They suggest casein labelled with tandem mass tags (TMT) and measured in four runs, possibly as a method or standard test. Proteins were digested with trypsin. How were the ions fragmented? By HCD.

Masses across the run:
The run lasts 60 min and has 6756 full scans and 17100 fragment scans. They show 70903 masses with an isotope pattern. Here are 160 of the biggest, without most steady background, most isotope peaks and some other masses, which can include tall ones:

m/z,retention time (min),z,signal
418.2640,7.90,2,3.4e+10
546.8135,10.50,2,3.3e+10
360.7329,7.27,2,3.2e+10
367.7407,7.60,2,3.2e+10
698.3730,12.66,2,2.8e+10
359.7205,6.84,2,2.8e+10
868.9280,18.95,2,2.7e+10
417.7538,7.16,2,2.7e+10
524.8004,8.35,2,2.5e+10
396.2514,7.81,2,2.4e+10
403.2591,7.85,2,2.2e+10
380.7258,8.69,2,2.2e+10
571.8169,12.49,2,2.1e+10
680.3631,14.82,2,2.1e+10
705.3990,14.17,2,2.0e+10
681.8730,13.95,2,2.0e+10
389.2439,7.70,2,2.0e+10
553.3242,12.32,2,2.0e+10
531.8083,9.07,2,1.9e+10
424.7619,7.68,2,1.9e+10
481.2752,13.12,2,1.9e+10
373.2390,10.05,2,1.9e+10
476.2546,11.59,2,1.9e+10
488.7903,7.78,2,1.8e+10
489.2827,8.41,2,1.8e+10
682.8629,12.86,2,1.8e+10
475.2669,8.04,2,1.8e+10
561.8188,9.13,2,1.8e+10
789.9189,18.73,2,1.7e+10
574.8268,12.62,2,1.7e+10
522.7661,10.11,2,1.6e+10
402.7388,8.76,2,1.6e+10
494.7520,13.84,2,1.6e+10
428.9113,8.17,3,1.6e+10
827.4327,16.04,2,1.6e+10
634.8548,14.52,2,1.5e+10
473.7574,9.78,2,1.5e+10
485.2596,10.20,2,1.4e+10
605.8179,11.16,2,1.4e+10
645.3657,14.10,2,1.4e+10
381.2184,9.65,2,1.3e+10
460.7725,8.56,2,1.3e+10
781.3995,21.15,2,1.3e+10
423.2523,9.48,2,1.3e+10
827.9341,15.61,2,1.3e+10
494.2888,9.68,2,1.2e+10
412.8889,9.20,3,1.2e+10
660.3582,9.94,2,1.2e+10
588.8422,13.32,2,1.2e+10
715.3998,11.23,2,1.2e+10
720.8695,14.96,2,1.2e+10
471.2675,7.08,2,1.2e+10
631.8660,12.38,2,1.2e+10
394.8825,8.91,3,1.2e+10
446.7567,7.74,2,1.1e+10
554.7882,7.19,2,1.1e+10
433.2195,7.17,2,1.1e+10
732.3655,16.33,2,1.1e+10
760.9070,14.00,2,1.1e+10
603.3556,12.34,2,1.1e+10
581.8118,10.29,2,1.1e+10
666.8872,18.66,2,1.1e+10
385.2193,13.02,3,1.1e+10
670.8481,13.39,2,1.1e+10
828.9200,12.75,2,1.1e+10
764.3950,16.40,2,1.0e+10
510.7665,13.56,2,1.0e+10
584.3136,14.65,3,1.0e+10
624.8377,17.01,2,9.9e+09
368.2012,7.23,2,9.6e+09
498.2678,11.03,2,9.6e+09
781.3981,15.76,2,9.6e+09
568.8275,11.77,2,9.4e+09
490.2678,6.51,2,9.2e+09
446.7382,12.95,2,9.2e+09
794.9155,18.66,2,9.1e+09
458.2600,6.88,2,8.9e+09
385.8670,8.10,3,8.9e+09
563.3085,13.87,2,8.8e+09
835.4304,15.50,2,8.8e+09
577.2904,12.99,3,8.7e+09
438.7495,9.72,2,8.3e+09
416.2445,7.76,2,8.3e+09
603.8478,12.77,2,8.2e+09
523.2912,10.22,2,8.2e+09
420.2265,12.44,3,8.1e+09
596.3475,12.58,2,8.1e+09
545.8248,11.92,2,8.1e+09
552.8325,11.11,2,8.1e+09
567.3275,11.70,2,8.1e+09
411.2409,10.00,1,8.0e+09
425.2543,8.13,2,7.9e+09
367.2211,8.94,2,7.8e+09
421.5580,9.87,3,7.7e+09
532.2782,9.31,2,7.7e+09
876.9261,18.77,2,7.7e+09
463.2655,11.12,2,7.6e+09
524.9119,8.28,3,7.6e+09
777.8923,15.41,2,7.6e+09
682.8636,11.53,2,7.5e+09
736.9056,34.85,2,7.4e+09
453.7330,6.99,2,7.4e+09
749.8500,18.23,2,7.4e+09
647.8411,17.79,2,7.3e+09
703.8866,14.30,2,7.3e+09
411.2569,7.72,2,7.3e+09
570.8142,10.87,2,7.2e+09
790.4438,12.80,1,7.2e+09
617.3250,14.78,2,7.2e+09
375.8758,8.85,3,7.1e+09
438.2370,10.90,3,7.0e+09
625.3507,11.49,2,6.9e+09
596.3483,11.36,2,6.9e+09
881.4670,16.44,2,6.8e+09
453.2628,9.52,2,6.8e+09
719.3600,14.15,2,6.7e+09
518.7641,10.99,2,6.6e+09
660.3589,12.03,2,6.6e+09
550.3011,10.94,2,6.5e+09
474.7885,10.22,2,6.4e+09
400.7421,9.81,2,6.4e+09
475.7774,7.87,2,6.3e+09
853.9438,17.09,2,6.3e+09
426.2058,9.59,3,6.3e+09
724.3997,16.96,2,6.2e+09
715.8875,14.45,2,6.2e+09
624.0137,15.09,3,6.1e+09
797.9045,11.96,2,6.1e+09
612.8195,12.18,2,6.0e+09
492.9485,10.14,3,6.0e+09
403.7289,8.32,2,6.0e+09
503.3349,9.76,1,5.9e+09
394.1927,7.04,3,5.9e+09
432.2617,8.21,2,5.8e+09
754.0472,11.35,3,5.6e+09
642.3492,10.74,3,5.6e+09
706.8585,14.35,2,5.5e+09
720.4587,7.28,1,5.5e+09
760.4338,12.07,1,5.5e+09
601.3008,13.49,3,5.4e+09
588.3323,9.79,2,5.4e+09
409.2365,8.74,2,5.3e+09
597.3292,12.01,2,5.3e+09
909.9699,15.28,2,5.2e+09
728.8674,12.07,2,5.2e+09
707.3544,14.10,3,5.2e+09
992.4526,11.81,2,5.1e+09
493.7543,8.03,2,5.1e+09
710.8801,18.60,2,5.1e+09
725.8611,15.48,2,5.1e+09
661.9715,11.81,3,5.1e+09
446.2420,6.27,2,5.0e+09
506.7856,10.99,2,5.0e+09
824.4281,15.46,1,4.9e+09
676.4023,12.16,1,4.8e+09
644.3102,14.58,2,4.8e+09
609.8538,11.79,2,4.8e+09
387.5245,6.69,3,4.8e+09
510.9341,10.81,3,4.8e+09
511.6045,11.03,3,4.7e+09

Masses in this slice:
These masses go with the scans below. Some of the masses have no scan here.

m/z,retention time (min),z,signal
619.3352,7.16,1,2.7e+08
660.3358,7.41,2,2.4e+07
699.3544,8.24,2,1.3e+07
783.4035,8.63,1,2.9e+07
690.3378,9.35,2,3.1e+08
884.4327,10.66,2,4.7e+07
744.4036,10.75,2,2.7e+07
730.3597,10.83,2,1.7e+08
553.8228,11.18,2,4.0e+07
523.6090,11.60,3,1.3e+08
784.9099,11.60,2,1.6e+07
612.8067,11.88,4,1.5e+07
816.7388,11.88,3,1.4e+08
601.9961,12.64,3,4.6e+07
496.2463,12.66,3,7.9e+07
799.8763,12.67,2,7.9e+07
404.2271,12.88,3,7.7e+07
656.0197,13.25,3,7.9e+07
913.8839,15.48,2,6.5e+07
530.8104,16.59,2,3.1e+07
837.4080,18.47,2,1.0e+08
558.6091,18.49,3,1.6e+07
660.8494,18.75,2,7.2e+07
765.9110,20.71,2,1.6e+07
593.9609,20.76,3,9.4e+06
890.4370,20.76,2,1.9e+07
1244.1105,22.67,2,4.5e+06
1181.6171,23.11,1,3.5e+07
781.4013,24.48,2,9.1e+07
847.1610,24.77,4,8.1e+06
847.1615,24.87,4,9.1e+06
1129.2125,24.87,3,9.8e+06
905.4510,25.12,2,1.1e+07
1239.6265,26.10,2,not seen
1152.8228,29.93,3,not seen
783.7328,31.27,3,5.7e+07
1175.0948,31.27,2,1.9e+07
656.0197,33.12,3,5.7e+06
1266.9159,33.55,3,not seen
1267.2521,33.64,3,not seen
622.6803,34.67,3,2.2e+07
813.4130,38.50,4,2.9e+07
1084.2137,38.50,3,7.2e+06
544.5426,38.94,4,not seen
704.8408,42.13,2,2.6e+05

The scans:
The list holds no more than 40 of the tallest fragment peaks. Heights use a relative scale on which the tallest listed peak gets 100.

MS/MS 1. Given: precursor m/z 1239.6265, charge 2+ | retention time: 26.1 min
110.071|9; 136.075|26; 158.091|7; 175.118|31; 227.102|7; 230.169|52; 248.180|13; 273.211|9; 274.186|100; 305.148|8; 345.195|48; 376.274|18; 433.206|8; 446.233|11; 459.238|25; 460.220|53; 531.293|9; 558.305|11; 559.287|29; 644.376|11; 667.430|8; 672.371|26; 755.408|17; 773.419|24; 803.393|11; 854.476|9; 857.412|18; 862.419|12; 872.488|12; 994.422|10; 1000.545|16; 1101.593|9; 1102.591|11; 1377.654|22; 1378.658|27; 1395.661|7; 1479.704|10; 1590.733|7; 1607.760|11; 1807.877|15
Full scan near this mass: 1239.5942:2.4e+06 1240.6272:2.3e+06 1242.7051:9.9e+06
Fragment ions: 274.186 is y_2, 460.220 is b_2, 230.169 is cleaved tag, 345.195 is b_1, 175.118 is y_1, 559.287 is b_3, 1378.658 is y_13 iso1, 672.371 is b_4, 773.419 is b_5, 1377.654 is y_13, 755.408 is b_5-H2O, 1000.545 is b_7, 872.488 is b_6, 862.419 is y_8, 446.233 is y_4, 1102.591 is b_8 iso1, 644.376 is a_4, 1101.593 is b_8, 531.293 is a_3, 854.476 is b_6-H2O, 158.091 is y_1-NH3
Proposed sequence: (tmt)-N(deam)DVITVQTPAFAESVTEGDVR
Certainty: very strong

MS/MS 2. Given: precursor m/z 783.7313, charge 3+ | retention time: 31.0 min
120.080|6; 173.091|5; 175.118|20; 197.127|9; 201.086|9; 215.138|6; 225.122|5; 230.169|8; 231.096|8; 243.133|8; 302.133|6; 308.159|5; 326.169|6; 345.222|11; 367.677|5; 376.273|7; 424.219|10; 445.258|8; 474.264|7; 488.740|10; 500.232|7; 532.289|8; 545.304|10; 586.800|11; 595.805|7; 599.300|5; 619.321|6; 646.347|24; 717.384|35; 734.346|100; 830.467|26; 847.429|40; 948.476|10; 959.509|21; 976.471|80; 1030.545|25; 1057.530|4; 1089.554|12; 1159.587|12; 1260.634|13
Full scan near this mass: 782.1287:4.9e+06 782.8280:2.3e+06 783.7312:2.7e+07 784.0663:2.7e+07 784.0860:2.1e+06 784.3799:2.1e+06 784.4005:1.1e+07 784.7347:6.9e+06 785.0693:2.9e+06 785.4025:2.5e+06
Fragment ions: 734.346 is b_6, 976.471 is b_8, 847.429 is b_7, 717.384 is y_7, 830.467 is y_8, 1030.545 is y_10, 646.347 is y_6, 959.509 is y_9, 175.118 is y_1, 1260.634 is y_12, 1089.554 is b_9, 1159.587 is y_11, 345.222 is y_3, 948.476 is a_8, 545.304 is y_5, 197.127 is internal LT-H2O, 201.086 is internal EA, 230.169 is cleaved tag, 532.289 is b_4, 445.258 is b_3, 231.096 is internal TE, 243.133 is internal LE, 474.264 is y_4, 619.321 is b_5, 215.138 is internal LT, 302.133 is internal TEA, 173.091 is internal AT, 225.122 is internal LE-H2O
Proposed sequence: (tmt)-GSASSDLELTEAELATAEAVR
Certainty: very strong

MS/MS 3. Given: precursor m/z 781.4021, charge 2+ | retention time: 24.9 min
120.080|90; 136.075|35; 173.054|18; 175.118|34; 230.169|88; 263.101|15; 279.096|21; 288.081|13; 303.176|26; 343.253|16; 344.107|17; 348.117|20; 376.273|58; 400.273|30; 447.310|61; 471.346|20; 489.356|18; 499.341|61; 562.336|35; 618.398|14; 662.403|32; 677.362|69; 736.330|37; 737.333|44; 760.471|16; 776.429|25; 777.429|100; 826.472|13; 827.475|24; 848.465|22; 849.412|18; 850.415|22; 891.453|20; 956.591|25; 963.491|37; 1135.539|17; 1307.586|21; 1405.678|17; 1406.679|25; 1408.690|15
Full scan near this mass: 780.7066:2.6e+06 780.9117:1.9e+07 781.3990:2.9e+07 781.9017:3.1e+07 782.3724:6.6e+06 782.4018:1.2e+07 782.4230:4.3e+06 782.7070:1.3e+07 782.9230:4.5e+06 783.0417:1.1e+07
Fragment ions: 120.080 is imm. F, 230.169 is cleaved tag, 736.330 is b_4, 175.118 is y_1, 303.176 is y_2, 849.412 is b_5, 826.472 is y_7
Proposed sequence: (tmt)-EFDDLPLAEQR
Certainty: strong

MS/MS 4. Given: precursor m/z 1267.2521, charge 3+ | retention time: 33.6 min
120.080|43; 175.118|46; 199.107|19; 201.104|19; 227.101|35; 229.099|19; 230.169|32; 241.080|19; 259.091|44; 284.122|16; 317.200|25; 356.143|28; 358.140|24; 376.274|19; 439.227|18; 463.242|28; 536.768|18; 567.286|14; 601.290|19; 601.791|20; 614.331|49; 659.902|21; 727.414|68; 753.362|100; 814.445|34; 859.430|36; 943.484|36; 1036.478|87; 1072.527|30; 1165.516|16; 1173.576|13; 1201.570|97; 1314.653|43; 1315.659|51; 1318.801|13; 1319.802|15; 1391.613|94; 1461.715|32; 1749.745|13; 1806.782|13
Fragment ions: 753.362 is y_5, 1201.570 is b_9, 1391.613 is y_11, 1036.478 is y_8, 727.414 is b_5, 1315.659 is b_10 iso1, 614.331 is b_4, 175.118 is y_1, 259.091 is internal EE, 1314.653 is b_10, 120.080 is imm. F, 943.484 is b_7, 227.101 is internal EP, 814.445 is b_6, 230.169 is cleaved tag, 1461.715 is b_11, 1072.527 is b_8, 356.143 is internal EPE, 317.200 is b_1, 199.107 is internal EP-CO, 241.080 is internal EE-H2O, 439.227 is y_3, 1165.516 is y_9, 284.122 is internal EGP, 567.286 is y_4, 1173.576 is a_9
Proposed sequence: (tmt)-SPAELSEEELFLSADEGPM(ox)EPEEPADWQTYR as its M+2 isotope
Certainty: moderate
Close rivals: (tmt)-SPAELSEEELFLSADEGP(ox)MEPEEPADWQTYR as its M+2 isotope (very weak)

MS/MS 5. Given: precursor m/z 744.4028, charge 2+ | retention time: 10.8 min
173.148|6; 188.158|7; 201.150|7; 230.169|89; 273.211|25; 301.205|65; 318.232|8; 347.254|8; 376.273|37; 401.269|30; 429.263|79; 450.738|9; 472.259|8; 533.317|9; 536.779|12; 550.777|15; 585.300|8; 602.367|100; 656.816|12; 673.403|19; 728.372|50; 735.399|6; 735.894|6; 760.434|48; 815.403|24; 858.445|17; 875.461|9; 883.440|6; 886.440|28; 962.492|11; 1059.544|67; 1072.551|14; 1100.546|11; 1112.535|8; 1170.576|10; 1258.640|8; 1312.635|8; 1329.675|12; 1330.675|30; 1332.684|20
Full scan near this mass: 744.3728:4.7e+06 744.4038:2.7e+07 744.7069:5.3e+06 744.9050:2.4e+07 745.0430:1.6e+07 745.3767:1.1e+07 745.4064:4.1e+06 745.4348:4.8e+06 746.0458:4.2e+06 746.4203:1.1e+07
Fragment ions: 602.367 is y_3, 230.169 is cleaved tag, 429.263 is b_2, 1059.544 is y_8, 301.205 is b_1, 728.372 is b_5, 760.434 is y_5, 376.273 is y_1, 401.269 is a_2, 886.440 is b_7, 273.211 is a_1, 815.403 is b_6, 673.403 is y_4, 858.445 is a_7, 962.492 is y_7, 1170.576 is y_9-NH3, 875.461 is y_6, 585.300 is y_9-H2O^2, 1112.535 is b_9, 735.894 is prec-NH3^2, 735.399 is prec-H2O^2
Proposed sequence: (tmt)-AQPSDSAPEK(tmt)
Certainty: very strong

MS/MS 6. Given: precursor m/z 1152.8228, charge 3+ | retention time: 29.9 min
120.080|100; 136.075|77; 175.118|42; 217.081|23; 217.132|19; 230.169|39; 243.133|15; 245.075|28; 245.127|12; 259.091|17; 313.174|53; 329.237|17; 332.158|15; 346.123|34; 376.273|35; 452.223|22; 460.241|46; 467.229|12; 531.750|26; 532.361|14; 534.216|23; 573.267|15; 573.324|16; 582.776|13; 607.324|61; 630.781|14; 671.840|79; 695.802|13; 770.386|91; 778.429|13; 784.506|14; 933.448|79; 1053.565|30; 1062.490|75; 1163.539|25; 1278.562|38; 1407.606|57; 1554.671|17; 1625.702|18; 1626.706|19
Fragment ions: 120.080 is imm. F, 770.386 is b_4, 933.448 is b_5, 136.075 is imm. Y, 1062.490 is b_6, 607.324 is b_3, 1407.606 is b_9, 230.169 is cleaved tag, 1278.562 is b_8, 346.123 is internal ETD, 245.075 is internal DE, 1163.539 is b_7, 534.216 is internal PFSSD, 217.081 is internal TD, 217.132 is internal PF-CO, 1626.706 is b_11 iso1, 1625.702 is b_11, 259.091 is internal EE, 329.237 is b_1, 1554.671 is b_10, 332.158 is internal PFS, 243.133 is internal IE, 245.127 is internal PF
Proposed sequence: (tmt)-VYDYYETDEFAIEEYSAPFSSDSEQGNA as its M+1 isotope
Certainty: moderate
Close rivals: (tmt)-VYDYYETDEFAIEEYSAPFSSDSEQGN(deam)A (very weak)

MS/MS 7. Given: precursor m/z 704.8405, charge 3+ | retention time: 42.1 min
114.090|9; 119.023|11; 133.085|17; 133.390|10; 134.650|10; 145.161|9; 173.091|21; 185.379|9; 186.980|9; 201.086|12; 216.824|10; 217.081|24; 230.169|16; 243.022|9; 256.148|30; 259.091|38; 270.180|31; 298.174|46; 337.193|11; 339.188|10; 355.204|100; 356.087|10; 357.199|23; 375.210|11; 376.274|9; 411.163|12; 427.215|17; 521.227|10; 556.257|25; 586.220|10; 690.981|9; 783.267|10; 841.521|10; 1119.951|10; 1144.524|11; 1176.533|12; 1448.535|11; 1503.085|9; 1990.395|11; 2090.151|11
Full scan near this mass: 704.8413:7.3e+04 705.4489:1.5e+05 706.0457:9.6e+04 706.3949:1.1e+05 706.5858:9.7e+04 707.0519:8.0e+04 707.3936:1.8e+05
Fragment ions: no assignments
Proposed sequence: unidentified

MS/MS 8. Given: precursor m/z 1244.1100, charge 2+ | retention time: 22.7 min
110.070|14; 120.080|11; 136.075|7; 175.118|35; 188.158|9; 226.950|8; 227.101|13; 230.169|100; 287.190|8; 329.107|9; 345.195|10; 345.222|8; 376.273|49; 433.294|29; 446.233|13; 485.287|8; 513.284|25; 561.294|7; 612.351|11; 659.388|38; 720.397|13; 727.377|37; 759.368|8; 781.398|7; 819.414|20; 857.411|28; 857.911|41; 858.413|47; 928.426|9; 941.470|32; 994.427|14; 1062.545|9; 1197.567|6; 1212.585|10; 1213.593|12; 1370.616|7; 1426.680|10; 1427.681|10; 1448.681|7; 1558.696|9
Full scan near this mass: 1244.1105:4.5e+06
Fragment ions: 230.169 is cleaved tag, 376.273 is y_1, 659.388 is y_4, 727.377 is b_5, 941.470 is b_7, 433.294 is y_2, 513.284 is b_3, 819.414 is y_5, 1213.593 is b_10 iso1, 612.351 is b_4, 1427.681 is b_12 iso1, 1212.585 is b_10, 1426.680 is b_12, 287.190 is b_1, 485.287 is a_3
Proposed sequence: (tmt)-GPEVDVDVGDVDIEC(cam)PEGK(tmt)
Certainty: very strong

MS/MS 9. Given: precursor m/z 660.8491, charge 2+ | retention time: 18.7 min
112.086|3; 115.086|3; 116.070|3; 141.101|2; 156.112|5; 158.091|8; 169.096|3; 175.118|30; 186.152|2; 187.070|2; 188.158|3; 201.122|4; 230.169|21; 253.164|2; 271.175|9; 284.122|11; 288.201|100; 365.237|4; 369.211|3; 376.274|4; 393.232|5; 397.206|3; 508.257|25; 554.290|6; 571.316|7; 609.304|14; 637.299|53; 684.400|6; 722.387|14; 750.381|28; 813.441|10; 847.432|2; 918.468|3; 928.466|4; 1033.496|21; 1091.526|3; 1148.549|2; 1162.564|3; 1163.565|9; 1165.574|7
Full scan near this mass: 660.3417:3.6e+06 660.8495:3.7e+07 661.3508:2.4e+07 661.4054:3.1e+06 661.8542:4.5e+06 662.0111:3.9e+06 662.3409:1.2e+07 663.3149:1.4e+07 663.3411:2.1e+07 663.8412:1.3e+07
Fragment ions: 288.201 is y_2, 637.299 is b_3, 175.118 is y_1, 750.381 is b_4, 508.257 is b_2, 230.169 is cleaved tag, 1033.496 is b_7, 722.387 is a_4, 609.304 is a_3, 284.122 is internal PAD, 813.441 is y_7, 271.175 is y_2-NH3, 158.091 is y_1-NH3, 571.316 is y_5, 554.290 is y_5-NH3, 684.400 is y_6, 393.232 is b_1, 365.237 is a_1, 928.466 is y_8, 397.206 is internal IPAD, 918.468 is b_6, 112.086 is imm. R-NH3, 169.096 is internal PA, 187.070 is internal AD, 847.432 is b_5, 141.101 is internal PA-CO
Proposed sequence: (tmt)-YDEIPADLR
Certainty: very strong

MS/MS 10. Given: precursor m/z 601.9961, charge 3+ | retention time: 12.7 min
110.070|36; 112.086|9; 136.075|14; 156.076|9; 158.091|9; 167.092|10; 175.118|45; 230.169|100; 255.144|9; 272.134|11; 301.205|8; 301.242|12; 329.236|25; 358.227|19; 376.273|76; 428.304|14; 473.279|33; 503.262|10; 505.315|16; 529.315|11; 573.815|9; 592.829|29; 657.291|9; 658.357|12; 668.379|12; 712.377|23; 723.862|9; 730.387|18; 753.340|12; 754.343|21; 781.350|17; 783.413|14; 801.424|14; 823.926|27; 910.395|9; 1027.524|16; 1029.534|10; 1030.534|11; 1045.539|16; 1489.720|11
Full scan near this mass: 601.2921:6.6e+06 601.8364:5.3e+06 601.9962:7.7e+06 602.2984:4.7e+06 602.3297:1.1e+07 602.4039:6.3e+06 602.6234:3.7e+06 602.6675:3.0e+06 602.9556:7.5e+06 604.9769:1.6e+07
Fragment ions: 230.169 is cleaved tag, 376.273 is y_1, 505.315 is y_2, 658.357 is b_4, 529.315 is b_3, 112.086 is imm. R-NH3, 573.815 is y_7^2, 301.205 is b_1
Proposed sequence: (tmt)-AVEEERENLEK(tmt)
Certainty: very strong

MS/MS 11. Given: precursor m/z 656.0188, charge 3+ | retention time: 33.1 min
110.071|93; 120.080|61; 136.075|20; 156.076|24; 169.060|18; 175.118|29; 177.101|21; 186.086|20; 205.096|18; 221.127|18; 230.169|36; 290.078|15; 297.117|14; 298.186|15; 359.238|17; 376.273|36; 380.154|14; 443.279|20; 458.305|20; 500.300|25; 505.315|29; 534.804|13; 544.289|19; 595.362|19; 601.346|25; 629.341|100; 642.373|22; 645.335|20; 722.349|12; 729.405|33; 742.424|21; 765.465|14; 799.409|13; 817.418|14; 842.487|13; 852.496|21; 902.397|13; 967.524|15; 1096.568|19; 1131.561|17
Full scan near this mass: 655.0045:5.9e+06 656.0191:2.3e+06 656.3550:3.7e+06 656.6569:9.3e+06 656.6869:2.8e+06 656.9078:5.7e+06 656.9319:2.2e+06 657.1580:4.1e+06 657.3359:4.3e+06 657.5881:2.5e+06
Fragment ions: 629.341 is b_5, 110.071 is imm. H, 230.169 is cleaved tag, 175.118 is y_1, 601.346 is a_5, 500.300 is b_4, 852.496 is y_8, 742.424 is b_6, 458.305 is y_4, 443.279 is b_3, 1096.568 is y_10, 595.362 is y_5, 359.238 is y_3, 967.524 is y_9, 298.186 is y_5^2, 765.465 is y_7
Proposed sequence: (tmt)-AAAGELQEDSGLHVLAR
Certainty: very strong

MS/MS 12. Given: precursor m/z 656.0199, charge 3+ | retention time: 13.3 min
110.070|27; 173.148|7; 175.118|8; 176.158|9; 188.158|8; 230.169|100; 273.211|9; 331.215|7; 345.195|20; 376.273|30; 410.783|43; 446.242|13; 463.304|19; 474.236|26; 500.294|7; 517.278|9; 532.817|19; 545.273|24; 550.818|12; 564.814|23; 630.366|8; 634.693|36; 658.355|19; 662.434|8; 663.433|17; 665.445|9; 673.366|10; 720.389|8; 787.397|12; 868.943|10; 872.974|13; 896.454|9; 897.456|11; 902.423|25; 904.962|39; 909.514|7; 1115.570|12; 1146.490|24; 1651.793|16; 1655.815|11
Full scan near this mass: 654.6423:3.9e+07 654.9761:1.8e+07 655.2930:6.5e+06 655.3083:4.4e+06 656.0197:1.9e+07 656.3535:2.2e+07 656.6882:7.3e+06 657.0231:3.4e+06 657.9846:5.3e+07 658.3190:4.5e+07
Fragment ions: 230.169 is cleaved tag, 410.783 is y_3^2, 376.273 is y_1, 474.236 is b_2, 902.423 is b_6, 1146.490 is b_8, 545.273 is b_3, 345.195 is b_1, 532.817 is y_5^2, 658.355 is b_4, 446.242 is a_2, 787.397 is b_5, 517.278 is a_3
Proposed sequence: (tmt)-DEALEDEDSK(tmt)K(tmt)
Certainty: very strong

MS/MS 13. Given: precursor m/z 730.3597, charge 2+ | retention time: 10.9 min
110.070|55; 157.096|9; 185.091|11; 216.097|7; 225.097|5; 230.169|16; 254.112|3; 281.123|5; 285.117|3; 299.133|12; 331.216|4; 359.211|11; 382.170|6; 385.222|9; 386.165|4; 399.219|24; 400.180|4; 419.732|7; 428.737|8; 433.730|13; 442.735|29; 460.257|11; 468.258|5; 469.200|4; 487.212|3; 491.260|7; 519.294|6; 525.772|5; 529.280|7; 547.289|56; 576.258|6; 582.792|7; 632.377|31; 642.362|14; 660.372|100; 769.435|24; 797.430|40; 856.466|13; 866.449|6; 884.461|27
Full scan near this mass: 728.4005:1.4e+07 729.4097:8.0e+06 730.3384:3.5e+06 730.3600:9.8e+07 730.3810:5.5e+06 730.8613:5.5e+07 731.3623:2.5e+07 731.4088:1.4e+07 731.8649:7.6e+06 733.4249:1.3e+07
Fragment ions: 660.372 is b_4, 547.289 is b_3, 110.070 is imm. H, 797.430 is b_5, 632.377 is a_4, 442.735 is b_6^2, 884.461 is b_6, 769.435 is a_5, 230.169 is cleaved tag, 642.362 is b_4-H2O, 856.466 is a_6, 433.730 is b_6-H2O^2, 299.133 is internal PSN, 460.257 is b_2, 185.091 is internal SP, 359.211 is b_1, 157.096 is internal SP-CO, 582.792 is b_9-H2O^2, 491.260 is b_7^2, 529.280 is b_3-H2O, 216.097 is internal NT, 866.449 is b_6-H2O, 519.294 is a_3, 576.258 is y_6, 281.123 is internal PSN-H2O, 525.772 is b_8-H2O^2, 225.097 is internal HS, 331.216 is a_1, 386.165 is internal SPSN, 400.180 is internal PSNT, 487.212 is internal PSNTS
Proposed sequence: (tmt)-ETSLHSPSNTSA
Certainty: very strong

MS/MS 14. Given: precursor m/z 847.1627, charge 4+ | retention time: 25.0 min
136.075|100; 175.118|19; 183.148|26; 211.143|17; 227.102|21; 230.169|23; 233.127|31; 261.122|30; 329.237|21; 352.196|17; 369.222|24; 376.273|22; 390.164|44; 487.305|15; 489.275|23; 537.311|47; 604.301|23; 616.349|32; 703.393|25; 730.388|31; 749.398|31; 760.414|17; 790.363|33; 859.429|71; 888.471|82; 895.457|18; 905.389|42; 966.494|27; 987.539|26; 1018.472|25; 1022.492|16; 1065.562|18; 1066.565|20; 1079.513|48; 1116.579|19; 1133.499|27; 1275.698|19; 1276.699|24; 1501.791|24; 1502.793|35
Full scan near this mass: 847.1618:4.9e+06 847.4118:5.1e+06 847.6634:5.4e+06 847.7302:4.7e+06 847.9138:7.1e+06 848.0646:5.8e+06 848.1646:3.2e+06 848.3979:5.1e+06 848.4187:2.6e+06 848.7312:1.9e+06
Fragment ions: 136.075 is imm. Y, 859.429 is b_6, 1079.513 is b_8, 537.311 is y_5, 390.164 is internal EPY, 1502.793 is y_14 iso1, 616.349 is b_4, 730.388 is b_5, 233.127 is internal PY-CO, 261.122 is internal PY, 966.494 is y_9, 183.148 is internal PI-CO, 369.222 is y_3, 1276.699 is y_12 iso1, 1501.791 is y_14, 230.169 is cleaved tag, 329.237 is b_1, 227.102 is internal EP, 1066.565 is y_10 iso1, 175.118 is y_1, 1275.698 is y_12, 1065.562 is y_10, 895.457 is y_8, 211.143 is internal PI, 352.196 is y_3-NH3, 1022.492 is b_7, 487.305 is b_3
Proposed sequence: (tmt)-VSAENEYGVGEPYEMPEPIVATEQPAPPR
Certainty: very strong

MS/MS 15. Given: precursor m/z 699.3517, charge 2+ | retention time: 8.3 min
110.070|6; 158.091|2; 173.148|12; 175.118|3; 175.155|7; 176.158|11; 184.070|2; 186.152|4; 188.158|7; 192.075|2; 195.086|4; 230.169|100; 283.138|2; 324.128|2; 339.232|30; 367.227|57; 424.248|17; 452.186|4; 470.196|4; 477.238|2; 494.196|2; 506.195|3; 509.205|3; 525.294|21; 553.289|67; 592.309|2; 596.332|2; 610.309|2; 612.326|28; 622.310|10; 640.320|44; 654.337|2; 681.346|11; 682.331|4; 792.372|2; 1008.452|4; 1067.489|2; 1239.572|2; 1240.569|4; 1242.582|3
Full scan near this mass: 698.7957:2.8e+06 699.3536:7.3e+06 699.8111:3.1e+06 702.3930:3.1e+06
Fragment ions: 230.169 is cleaved tag, 175.118 is y_1, 477.238 is y_5, 158.091 is y_1-NH3, 1067.489 is y_11, 592.309 is b_4
Proposed sequence: (tmt)-TSSSVTEGSGTR
Certainty: moderate

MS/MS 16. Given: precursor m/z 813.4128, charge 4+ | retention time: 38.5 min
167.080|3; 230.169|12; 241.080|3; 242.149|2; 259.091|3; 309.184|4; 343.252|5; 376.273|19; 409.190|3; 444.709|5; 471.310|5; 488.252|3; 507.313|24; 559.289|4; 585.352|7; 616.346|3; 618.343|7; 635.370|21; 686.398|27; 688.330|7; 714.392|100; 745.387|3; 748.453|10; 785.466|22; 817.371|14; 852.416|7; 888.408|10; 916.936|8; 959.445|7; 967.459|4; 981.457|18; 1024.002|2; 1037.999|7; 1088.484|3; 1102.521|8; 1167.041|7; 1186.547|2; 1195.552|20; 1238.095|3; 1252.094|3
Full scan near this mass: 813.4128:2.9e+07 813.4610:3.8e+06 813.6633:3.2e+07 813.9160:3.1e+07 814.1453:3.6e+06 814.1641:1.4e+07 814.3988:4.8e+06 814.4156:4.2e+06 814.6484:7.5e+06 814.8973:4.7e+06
Fragment ions: 507.313 is y_2, 635.370 is y_3, 1195.552 is b_17^2, 376.273 is y_1, 981.457 is b_13^2, 817.371 is b_5, 230.169 is cleaved tag, 888.408 is b_6, 748.453 is y_4, 1102.521 is b_15^2, 916.936 is b_12^2, 1037.999 is b_14^2, 688.330 is b_4, 618.343 is y_3-NH3, 1167.041 is b_16^2, 959.445 is b_7, 852.416 is b_11^2, 559.289 is b_3, 1252.094 is b_18^2, 488.252 is b_2, 1088.484 is b_8, 745.387 is internal EEEK(tmt), 241.080 is internal EE-H2O, 616.346 is internal EEK(tmt), 259.091 is internal EE, 1186.547 is b_17-H2O^2, 242.149 is internal LQ
Proposed sequence: (tmt)-EEAEEAAEEEK(tmt)EELEEGLLQMK(tmt)
Certainty: very strong

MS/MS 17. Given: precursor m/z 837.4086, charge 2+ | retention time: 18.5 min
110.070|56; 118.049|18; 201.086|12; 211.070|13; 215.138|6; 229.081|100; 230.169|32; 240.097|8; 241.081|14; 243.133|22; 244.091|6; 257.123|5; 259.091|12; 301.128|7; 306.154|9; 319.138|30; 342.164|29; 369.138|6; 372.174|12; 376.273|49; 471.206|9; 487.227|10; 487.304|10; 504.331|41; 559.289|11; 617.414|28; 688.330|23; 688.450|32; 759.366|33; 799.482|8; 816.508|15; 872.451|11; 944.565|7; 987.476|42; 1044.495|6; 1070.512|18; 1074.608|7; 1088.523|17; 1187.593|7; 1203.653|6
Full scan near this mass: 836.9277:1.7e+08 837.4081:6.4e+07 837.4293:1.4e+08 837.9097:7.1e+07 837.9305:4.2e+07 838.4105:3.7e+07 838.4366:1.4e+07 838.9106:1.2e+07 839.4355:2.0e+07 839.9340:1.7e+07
Fragment ions: 110.070 is imm. H, 987.476 is b_7, 759.366 is b_5, 230.169 is cleaved tag, 319.138 is y_2, 688.330 is b_4, 1070.512 is b_8-H2O, 1088.523 is b_8, 872.451 is b_6, 559.289 is b_3, 487.227 is y_4, 306.154 is internal PAH, 1187.593 is b_9, 301.128 is y_2-H2O
Proposed sequence: (tmt)-EAEEALDTVPAHY
Certainty: very strong

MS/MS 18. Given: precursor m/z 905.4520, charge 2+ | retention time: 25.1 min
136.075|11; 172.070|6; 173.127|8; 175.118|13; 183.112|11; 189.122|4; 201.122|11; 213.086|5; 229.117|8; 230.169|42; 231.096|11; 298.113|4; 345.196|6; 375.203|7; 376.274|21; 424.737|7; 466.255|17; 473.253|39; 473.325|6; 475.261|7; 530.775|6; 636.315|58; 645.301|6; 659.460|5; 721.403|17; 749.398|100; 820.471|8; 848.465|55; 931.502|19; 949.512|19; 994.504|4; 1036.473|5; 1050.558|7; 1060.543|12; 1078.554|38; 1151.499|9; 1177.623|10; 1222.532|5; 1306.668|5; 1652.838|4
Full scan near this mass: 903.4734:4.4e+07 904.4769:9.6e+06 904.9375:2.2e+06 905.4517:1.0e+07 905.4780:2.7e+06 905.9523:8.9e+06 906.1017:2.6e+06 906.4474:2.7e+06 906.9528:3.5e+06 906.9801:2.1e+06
Fragment ions: 749.398 is b_5, 636.315 is b_4, 848.465 is b_6, 230.169 is cleaved tag, 473.253 is b_3, 1078.554 is b_8, 949.512 is b_7, 931.502 is b_7-H2O, 721.403 is a_5, 1060.543 is b_8-H2O, 231.096 is internal TE, 201.122 is internal VT, 183.112 is internal VT-H2O, 136.075 is imm. Y, 1177.623 is b_9, 820.471 is a_6, 229.117 is internal EV, 173.127 is internal VT-CO, 1050.558 is a_8, 172.070 is internal NG, 213.086 is internal TE-H2O, 1306.668 is b_10, 189.122 is y_2
Proposed sequence: (tmt)-GADYLVTEVENGGSLG
Certainty: very strong

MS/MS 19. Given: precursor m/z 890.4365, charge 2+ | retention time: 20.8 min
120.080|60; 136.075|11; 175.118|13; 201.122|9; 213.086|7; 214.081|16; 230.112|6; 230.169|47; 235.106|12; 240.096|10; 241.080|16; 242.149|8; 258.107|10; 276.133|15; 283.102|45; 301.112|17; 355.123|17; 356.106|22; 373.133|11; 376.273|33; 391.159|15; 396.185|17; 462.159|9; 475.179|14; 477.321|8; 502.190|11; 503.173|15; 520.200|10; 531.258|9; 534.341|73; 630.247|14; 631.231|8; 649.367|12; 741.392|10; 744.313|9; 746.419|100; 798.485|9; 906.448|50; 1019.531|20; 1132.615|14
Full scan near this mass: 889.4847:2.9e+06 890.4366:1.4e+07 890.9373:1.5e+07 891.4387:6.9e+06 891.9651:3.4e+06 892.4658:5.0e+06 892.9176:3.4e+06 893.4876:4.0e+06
Fragment ions: 746.419 is y_5, 534.341 is y_3, 120.080 is imm. F, 906.448 is y_6, 230.169 is cleaved tag, 376.273 is y_1, 356.106 is b_3-NH3, 1019.531 is y_7, 355.123 is b_3-H2O, 241.080 is b_2-NH3, 276.133 is internal FQ, 503.173 is b_4-NH3, 391.159 is internal DFQ, 630.247 is b_5-H2O, 1132.615 is y_8, 649.367 is y_4, 502.190 is b_4-H2O, 373.133 is b_3, 258.107 is b_2, 520.200 is b_4, 240.096 is b_2-H2O, 744.313 is b_6-NH3, 242.149 is internal QL, 477.321 is y_2, 631.231 is b_5-NH3, 213.086 is internal PD, 230.112 is a_2
Proposed sequence: QEDFQLLC(cam)PDGTK(tmt)
Certainty: very strong

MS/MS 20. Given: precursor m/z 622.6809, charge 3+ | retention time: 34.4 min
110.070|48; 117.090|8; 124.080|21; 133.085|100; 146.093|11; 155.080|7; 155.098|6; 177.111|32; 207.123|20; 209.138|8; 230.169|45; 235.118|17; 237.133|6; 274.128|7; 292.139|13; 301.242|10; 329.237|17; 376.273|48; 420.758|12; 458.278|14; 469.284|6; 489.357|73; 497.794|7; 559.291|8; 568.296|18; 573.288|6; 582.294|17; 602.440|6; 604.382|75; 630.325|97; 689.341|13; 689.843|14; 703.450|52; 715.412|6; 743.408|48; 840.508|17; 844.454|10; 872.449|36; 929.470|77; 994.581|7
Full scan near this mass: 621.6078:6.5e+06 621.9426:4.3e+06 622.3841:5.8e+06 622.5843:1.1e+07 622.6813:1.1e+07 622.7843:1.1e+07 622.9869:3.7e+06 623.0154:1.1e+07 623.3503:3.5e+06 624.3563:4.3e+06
Fragment ions: 630.325 is b_4, 929.470 is b_7, 604.382 is y_3, 489.357 is y_2, 703.450 is y_4, 110.070 is imm. H, 376.273 is y_1, 743.408 is b_5, 230.169 is cleaved tag, 872.449 is b_6, 207.123 is internal PH-CO, 235.118 is internal PH, 329.237 is b_1, 840.508 is y_5, 582.294 is b_9^2, 689.843 is b_11^2 iso1, 458.278 is b_2, 689.341 is b_11^2, 292.139 is internal GPH, 420.758 is y_5^2, 301.242 is a_1, 844.454 is a_6, 209.138 is internal HV-CO, 155.080 is internal GP, 497.794 is y_7^2, 994.581 is y_7, 715.412 is a_5, 573.288 is b_9-H2O^2, 469.284 is y_6^2, 237.133 is internal HV
Proposed sequence: (tmt)-VEGDLEGPHVDIK(tmt)
Certainty: very strong

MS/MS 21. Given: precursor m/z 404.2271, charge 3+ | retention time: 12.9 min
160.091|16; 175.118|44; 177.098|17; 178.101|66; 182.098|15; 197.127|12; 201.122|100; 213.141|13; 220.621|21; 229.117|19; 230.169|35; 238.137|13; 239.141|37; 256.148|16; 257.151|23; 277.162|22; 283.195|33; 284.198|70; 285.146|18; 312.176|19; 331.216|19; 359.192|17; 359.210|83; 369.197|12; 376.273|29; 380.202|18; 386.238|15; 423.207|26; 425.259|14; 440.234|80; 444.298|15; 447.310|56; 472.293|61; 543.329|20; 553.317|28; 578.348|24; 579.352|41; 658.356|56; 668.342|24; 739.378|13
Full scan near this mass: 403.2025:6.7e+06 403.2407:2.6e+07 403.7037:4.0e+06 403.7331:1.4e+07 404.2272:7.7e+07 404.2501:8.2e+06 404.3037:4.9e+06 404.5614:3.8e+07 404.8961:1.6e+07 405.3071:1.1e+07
Fragment ions: 359.210 is b_1, 440.234 is y_3, 658.356 is b_4, 175.118 is y_1, 230.169 is cleaved tag, 553.317 is y_4, 423.207 is y_3-NH3, 277.162 is y_4^2, 220.621 is y_3^2, 312.176 is y_2, 331.216 is a_1
Proposed sequence: (tmt)-EVAELQHR
Certainty: strong

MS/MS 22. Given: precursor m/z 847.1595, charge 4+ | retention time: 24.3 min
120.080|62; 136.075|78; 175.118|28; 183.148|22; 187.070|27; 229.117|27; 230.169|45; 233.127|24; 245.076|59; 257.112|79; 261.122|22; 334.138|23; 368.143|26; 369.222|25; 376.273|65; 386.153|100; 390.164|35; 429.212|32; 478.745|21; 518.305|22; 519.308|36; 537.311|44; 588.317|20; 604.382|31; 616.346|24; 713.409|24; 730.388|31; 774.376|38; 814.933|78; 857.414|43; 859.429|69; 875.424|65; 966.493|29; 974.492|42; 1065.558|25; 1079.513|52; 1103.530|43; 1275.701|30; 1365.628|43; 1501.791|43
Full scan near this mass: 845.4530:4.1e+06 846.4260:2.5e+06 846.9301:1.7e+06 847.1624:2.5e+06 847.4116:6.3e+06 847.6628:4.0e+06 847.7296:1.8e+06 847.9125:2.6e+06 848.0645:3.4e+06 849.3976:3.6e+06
Same precursor as scan 14. Recurring here: that scan's b_8, y_1, y_3, y_5, y_9, y_10, y_12 and y_14.
Fragment ions: 136.075 is imm. Y, 859.429 is b_6, 1079.513 is b_8, 230.169 is cleaved tag, 537.311 is y_5, 1501.791 is y_14, 390.164 is internal EPY, 730.388 is b_5, 1275.701 is y_12, 966.493 is y_9, 175.118 is y_1, 369.222 is y_3, 1065.558 is y_10, 616.346 is b_4
Proposed sequence: (tmt)-VSAENEYGVGEPYEMPEPIVATEQPAPPR
Certainty: strong

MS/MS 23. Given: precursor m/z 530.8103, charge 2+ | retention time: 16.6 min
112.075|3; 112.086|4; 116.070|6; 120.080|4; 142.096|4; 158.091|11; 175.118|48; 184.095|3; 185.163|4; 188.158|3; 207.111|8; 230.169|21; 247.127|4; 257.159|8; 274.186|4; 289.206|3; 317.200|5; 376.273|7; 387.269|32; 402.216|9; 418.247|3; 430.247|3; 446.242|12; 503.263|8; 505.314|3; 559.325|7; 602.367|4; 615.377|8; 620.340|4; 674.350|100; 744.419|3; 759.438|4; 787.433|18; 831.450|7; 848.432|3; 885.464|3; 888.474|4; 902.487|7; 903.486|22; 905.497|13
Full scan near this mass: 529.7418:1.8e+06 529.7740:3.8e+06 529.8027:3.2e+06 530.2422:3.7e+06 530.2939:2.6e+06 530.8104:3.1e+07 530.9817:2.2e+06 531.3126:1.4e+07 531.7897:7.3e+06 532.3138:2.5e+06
Fragment ions: 674.350 is b_4, 175.118 is y_1, 387.269 is y_3, 230.169 is cleaved tag, 787.433 is b_5, 446.242 is b_2, 158.091 is y_1-NH3, 615.377 is y_5, 257.159 is y_2-NH3, 559.325 is b_3, 317.200 is b_1, 759.438 is a_5, 112.086 is imm. R-NH3, 274.186 is y_2, 418.247 is a_2, 744.419 is y_6, 289.206 is a_1
Proposed sequence: (tmt)-SELDIVR
Certainty: very strong

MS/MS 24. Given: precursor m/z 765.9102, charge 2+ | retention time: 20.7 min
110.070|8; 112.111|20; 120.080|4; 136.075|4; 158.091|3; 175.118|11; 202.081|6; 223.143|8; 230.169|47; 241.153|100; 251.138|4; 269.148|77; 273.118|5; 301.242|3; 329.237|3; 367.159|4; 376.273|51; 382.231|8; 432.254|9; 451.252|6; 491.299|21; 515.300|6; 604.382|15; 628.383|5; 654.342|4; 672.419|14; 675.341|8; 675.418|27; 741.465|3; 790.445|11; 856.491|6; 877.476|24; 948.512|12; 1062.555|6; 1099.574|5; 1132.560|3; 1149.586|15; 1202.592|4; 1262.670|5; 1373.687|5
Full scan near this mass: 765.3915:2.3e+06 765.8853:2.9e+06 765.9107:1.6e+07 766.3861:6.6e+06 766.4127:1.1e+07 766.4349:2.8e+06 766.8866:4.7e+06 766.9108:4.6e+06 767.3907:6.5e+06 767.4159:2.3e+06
Fragment ions: 230.169 is cleaved tag, 175.118 is y_1, 432.254 is y_4, 675.341 is y_6, 856.491 is b_6, 515.300 is b_3, 628.383 is b_4, 1099.574 is b_8, 1202.592 is y_11, 301.242 is a_1, 741.465 is b_5, 158.091 is y_1-NH3, 329.237 is b_1
Proposed sequence: (tmt)-VGELLDQDAVSR
Certainty: strong

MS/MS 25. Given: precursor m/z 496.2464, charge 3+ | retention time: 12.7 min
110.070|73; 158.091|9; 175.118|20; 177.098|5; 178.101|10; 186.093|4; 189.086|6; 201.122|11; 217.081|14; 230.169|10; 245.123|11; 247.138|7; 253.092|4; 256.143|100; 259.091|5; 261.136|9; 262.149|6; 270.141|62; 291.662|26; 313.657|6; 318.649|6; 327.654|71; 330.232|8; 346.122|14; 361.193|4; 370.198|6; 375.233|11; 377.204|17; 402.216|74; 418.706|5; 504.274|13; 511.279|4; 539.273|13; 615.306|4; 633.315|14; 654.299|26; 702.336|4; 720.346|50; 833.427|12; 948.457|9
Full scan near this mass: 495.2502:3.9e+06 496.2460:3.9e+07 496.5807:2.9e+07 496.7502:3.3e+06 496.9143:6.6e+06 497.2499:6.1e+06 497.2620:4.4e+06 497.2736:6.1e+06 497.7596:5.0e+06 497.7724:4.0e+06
Fragment ions: 402.216 is b_2, 110.070 is imm. H, 327.654 is b_4^2, 270.141 is b_3^2, 720.346 is y_6, 654.299 is b_4, 175.118 is y_1, 217.081 is internal SE, 346.122 is internal SEE, 633.315 is y_5, 539.273 is b_3, 504.274 is y_4, 833.427 is y_7, 201.122 is internal IS, 245.123 is y_2-NH3, 375.233 is y_3, 230.169 is cleaved tag, 261.136 is b_3-H2O^2, 158.091 is y_1-NH3, 948.457 is y_8, 318.649 is b_4-H2O^2, 262.149 is y_2, 189.086 is internal SE-CO, 418.706 is b_6-H2O^2, 259.091 is internal EE, 702.336 is y_6-H2O, 511.279 is a_3, 253.092 is internal DH, 615.306 is y_5-H2O
Proposed sequence: (tmt)-GDHDISEELSR
Certainty: very strong

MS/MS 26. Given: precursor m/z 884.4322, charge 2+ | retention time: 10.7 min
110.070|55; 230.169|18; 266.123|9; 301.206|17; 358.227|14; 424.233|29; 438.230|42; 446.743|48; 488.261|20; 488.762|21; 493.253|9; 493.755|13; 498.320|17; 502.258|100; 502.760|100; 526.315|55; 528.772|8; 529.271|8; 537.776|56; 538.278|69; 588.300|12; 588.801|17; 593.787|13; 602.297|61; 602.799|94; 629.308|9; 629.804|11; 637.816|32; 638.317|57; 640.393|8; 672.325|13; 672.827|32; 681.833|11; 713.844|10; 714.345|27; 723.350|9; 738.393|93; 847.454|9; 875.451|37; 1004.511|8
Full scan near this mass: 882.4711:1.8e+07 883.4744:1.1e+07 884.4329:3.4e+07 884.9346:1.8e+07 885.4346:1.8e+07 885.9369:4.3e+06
Fragment ions: 502.760 is b_8^2 iso1, 502.258 is b_8^2, 738.393 is b_6, 538.278 is b_9^2 iso1, 602.297 is b_10^2, 537.776 is b_9^2, 110.070 is imm. H, 526.315 is b_4, 875.451 is b_7, 637.816 is b_11^2, 230.169 is cleaved tag, 498.320 is a_4, 301.206 is b_1, 358.227 is b_2, 593.787 is b_10-NH3^2, 672.325 is b_12-H2O^2, 629.804 is b_11-NH3^2 iso1, 493.253 is b_8-H2O^2, 847.454 is a_7, 266.123 is internal HQ, 629.308 is b_11-NH3^2, 529.271 is b_9-H2O^2 iso1, 528.772 is b_9-H2O^2
Proposed sequence: (tmt)-AGPAPDHQAEASTVTS
Certainty: very strong

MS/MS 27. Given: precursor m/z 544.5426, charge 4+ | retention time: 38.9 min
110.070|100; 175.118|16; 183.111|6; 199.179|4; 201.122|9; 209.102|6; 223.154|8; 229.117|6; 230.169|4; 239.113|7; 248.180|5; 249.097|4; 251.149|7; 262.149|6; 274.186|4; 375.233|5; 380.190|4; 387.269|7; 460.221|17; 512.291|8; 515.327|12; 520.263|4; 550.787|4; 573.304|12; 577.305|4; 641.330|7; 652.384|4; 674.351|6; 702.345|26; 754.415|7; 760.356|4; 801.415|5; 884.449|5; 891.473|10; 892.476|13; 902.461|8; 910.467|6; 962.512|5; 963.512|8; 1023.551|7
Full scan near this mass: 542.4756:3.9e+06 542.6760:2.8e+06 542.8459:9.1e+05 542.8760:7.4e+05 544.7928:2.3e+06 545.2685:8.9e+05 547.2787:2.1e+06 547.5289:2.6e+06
Fragment ions: 110.070 is imm. H, 702.345 is b_4, 460.221 is b_2, 175.118 is y_1, 515.327 is y_4, 573.304 is b_3, 201.122 is internal VT, 223.154 is internal HL-CO, 902.461 is b_6, 1023.551 is y_8, 239.113 is internal TH, 251.149 is internal HL, 387.269 is y_3, 183.111 is internal VT-H2O, 910.467 is y_7, 229.117 is internal DL, 674.351 is a_4, 801.415 is b_5, 884.449 is b_6-H2O, 652.384 is y_5, 520.263 is b_7^2, 274.186 is y_2, 230.169 is cleaved tag
Proposed sequence: (tmt)-DDLEVTHLIEEHQLVR
Certainty: very strong

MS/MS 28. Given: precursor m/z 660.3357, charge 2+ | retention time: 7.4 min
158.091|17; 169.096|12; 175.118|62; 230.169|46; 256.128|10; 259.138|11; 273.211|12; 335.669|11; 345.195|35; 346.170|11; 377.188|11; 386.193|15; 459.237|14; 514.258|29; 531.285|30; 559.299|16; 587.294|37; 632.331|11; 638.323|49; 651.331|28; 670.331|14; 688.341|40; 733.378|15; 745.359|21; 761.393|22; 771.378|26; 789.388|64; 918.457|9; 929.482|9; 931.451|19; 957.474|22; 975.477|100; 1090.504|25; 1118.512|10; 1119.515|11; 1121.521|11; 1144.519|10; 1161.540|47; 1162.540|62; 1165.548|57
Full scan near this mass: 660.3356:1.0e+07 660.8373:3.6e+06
Fragment ions: 975.477 is y_10, 789.388 is b_6, 175.118 is y_1, 230.169 is cleaved tag, 688.341 is b_5, 587.294 is b_4, 345.195 is b_1, 531.285 is y_5, 514.258 is y_5-NH3, 651.331 is prec-H2O^2, 771.378 is b_6-H2O, 761.393 is a_6, 957.474 is b_8, 158.091 is y_1-NH3, 559.299 is a_4, 733.378 is y_7, 670.331 is b_5-H2O, 459.237 is b_3, 169.096 is internal PA, 346.170 is y_3-NH3, 632.331 is y_6, 259.138 is y_2-NH3, 256.128 is internal PAS, 929.482 is a_8, 918.457 is y_9
Proposed sequence: (tmt)-DGGQTTPASTR
Certainty: very strong

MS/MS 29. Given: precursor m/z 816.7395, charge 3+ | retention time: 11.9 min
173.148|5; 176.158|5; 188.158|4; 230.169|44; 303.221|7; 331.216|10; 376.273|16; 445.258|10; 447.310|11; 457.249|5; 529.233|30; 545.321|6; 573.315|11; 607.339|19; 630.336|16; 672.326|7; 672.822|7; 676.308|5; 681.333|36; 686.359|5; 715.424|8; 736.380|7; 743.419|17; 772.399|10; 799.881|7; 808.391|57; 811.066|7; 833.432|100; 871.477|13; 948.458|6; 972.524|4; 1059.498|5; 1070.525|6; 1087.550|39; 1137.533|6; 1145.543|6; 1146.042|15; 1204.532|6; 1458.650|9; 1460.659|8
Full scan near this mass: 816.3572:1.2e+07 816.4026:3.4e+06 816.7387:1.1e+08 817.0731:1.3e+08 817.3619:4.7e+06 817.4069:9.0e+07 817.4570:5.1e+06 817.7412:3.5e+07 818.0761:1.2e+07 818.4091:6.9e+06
Fragment ions: 833.432 is y_5, 808.391 is b_12^2, 230.169 is cleaved tag, 1087.550 is b_8, 681.333 is y_9^2, 529.233 is internal DQRE, 607.339 is y_3, 743.419 is b_5, 630.336 is b_4, 376.273 is y_1, 871.477 is b_6, 573.315 is b_3, 447.310 is y_2, 331.216 is b_1, 445.258 is b_2, 715.424 is a_5, 672.822 is y_9-NH3^2, 303.221 is a_1, 799.881 is b_12-NH3^2, 672.326 is y_9-H2O^2, 811.066 is prec-NH3^3, 736.380 is y_4, 1070.525 is b_8-NH3, 948.458 is y_6, 545.321 is a_3, 1059.498 is y_16^2, 686.359 is b_10^2, 972.524 is b_7
Proposed sequence: (tmt)-TNQGLQTDQREDPEC(cam)AK(tmt)
Certainty: very strong

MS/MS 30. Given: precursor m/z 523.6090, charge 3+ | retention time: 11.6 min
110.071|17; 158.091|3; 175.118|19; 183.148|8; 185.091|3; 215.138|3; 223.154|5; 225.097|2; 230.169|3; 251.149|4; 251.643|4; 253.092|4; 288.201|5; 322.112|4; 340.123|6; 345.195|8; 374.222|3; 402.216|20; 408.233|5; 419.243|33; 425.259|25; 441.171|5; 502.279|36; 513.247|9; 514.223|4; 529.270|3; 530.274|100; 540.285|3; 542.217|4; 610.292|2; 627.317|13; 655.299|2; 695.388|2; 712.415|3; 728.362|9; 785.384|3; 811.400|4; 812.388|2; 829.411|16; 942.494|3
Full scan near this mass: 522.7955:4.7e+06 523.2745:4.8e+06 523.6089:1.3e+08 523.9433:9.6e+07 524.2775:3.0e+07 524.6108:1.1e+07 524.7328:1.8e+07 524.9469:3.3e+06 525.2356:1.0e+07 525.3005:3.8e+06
Fragment ions: 530.274 is b_3, 502.279 is a_3, 425.259 is y_3, 402.216 is b_2, 175.118 is y_1, 110.071 is imm. H, 829.411 is y_7, 627.317 is y_5, 728.362 is y_6, 513.247 is b_3-NH3, 345.195 is b_1, 340.123 is internal SDH, 288.201 is y_2, 408.233 is y_3-NH3, 223.154 is internal HI-CO, 441.171 is internal TSDH, 253.092 is internal DH, 322.112 is internal SDH-H2O, 811.400 is y_7-H2O, 251.149 is internal HI, 374.222 is a_2, 230.169 is cleaved tag, 215.138 is internal LT, 540.285 is y_4, 158.091 is y_1-NH3, 225.097 is internal DH-CO, 812.388 is y_7-NH3
Proposed sequence: (tmt)-DGQPLTTSDHIR
Certainty: very strong

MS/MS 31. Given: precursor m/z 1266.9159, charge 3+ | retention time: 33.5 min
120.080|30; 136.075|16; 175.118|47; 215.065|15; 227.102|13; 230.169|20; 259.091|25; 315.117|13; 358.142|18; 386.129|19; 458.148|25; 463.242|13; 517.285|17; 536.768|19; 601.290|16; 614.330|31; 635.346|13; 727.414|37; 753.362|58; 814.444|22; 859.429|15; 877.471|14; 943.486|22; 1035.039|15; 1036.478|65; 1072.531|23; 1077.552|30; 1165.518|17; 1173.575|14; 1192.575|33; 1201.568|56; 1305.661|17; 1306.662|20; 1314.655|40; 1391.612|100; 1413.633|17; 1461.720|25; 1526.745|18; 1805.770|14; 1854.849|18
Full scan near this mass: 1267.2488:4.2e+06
Fragment ions: 1391.612 is y_11, 1036.478 is y_8, 753.362 is y_5, 1201.568 is b_9, 175.118 is y_1, 1314.655 is b_10, 727.414 is b_5, 614.330 is b_4, 120.080 is imm. F, 1461.720 is b_11, 259.091 is internal EE, 1072.531 is b_8, 943.486 is b_7, 814.444 is b_6, 230.169 is cleaved tag, 1165.518 is y_9, 136.075 is imm. Y, 1173.575 is a_9, 227.102 is internal EP
Proposed sequence: (tmt)-SPAELSEEELFLSADEGPM(ox)EPEEPADWQTYR as its M+1 isotope
Certainty: moderate
Close rivals: (tmt)-SPAELSEEELFLSADEGP(ox)MEPEEPADWQTYR as its M+1 isotope (very weak)

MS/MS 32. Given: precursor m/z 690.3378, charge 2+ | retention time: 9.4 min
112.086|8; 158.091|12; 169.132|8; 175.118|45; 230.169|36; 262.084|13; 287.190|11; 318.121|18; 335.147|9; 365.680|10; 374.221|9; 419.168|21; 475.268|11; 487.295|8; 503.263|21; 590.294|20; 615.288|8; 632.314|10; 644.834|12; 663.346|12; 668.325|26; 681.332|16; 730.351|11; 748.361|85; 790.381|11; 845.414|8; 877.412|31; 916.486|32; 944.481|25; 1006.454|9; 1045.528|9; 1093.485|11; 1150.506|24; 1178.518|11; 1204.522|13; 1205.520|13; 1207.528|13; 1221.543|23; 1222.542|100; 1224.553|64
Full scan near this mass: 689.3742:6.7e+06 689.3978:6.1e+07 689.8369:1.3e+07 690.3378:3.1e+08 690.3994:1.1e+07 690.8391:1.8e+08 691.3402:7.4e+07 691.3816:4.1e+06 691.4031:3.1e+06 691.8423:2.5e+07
Fragment ions: 748.361 is b_6, 175.118 is y_1, 230.169 is cleaved tag, 916.486 is a_8, 877.412 is y_8, 944.481 is b_8, 503.263 is b_3, 419.168 is y_3-NH3, 590.294 is b_4, 318.121 is y_2-NH3, 681.332 is prec-H2O^2, 262.084 is internal TC(cam), 158.091 is y_1-NH3, 475.268 is a_3, 1093.485 is y_10, 790.381 is y_7, 730.351 is b_6-H2O, 287.190 is b_1, 632.314 is y_5, 1045.528 is b_9, 1006.454 is y_9, 374.221 is b_2, 335.147 is y_2, 112.086 is imm. R-NH3, 845.414 is b_7, 615.288 is y_5-NH3
Proposed sequence: (tmt)-GSESTGPVTC(cam)R
Certainty: very strong

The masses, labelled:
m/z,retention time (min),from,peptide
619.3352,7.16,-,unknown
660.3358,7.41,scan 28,(tmt)-DGGQTTPASTR
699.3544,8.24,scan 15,(tmt)-TSSSVTEGSGTR (uncertain)
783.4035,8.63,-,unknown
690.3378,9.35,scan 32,(tmt)-GSESTGPVTC(cam)R
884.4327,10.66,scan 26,(tmt)-AGPAPDHQAEASTVTS
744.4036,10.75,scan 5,(tmt)-AQPSDSAPEK(tmt)
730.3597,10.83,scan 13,(tmt)-ETSLHSPSNTSA
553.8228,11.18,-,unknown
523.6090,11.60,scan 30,(tmt)-DGQPLTTSDHIR
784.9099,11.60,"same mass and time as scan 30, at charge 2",(tmt)-DGQPLTTSDHIR
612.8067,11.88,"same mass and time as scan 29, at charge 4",(tmt)-TNQGLQTDQREDPEC(cam)AK(tmt)
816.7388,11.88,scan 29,(tmt)-TNQGLQTDQREDPEC(cam)AK(tmt)
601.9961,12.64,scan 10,(tmt)-AVEEERENLEK(tmt)
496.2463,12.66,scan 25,(tmt)-GDHDISEELSR
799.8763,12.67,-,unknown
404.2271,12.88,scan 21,(tmt)-EVAELQHR
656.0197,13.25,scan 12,(tmt)-DEALEDEDSK(tmt)K(tmt)
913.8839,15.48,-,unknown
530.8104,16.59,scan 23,(tmt)-SELDIVR
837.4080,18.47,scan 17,(tmt)-EAEEALDTVPAHY
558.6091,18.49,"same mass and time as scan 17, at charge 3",(tmt)-EAEEALDTVPAHY
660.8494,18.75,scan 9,(tmt)-YDEIPADLR
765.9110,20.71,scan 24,(tmt)-VGELLDQDAVSR
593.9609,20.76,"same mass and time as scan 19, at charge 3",QEDFQLLC(cam)PDGTK(tmt)
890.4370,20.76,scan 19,QEDFQLLC(cam)PDGTK(tmt)
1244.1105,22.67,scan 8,(tmt)-GPEVDVDVGDVDIEC(cam)PEGK(tmt)
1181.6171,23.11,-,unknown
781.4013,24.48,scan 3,(tmt)-EFDDLPLAEQR
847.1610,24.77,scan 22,(tmt)-VSAENEYGVGEPYEMPEPIVATEQPAPPR
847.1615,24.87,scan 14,(tmt)-VSAENEYGVGEPYEMPEPIVATEQPAPPR
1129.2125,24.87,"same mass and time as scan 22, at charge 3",(tmt)-VSAENEYGVGEPYEMPEPIVATEQPAPPR
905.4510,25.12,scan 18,(tmt)-GADYLVTEVENGGSLG
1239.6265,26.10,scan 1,(tmt)-N(deam)DVITVQTPAFAESVTEGDVR
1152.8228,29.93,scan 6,(tmt)-VYDYYETDEFAIEEYSAPFSSDSEQGNA as its M+1 isotope (uncertain)
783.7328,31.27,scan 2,(tmt)-GSASSDLELTEAELATAEAVR
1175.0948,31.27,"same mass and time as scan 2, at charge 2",(tmt)-GSASSDLELTEAELATAEAVR
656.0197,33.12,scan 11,(tmt)-AAAGELQEDSGLHVLAR
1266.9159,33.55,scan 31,(tmt)-SPAELSEEELFLSADEGPM(ox)EPEEPADWQTYR as its M+1 isotope (site uncertain)
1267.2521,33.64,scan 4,(tmt)-SPAELSEEELFLSADEGPM(ox)EPEEPADWQTYR as its M+2 isotope (site uncertain)
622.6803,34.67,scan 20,(tmt)-VEGDLEGPHVDIK(tmt)
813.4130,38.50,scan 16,(tmt)-EEAEEAAEEEK(tmt)EELEEGLLQMK(tmt)
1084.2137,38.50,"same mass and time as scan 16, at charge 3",(tmt)-EEAEEAAEEEK(tmt)EELEEGLLQMK(tmt)
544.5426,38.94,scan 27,(tmt)-DDLEVTHLIEEHQLVR
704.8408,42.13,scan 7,unknown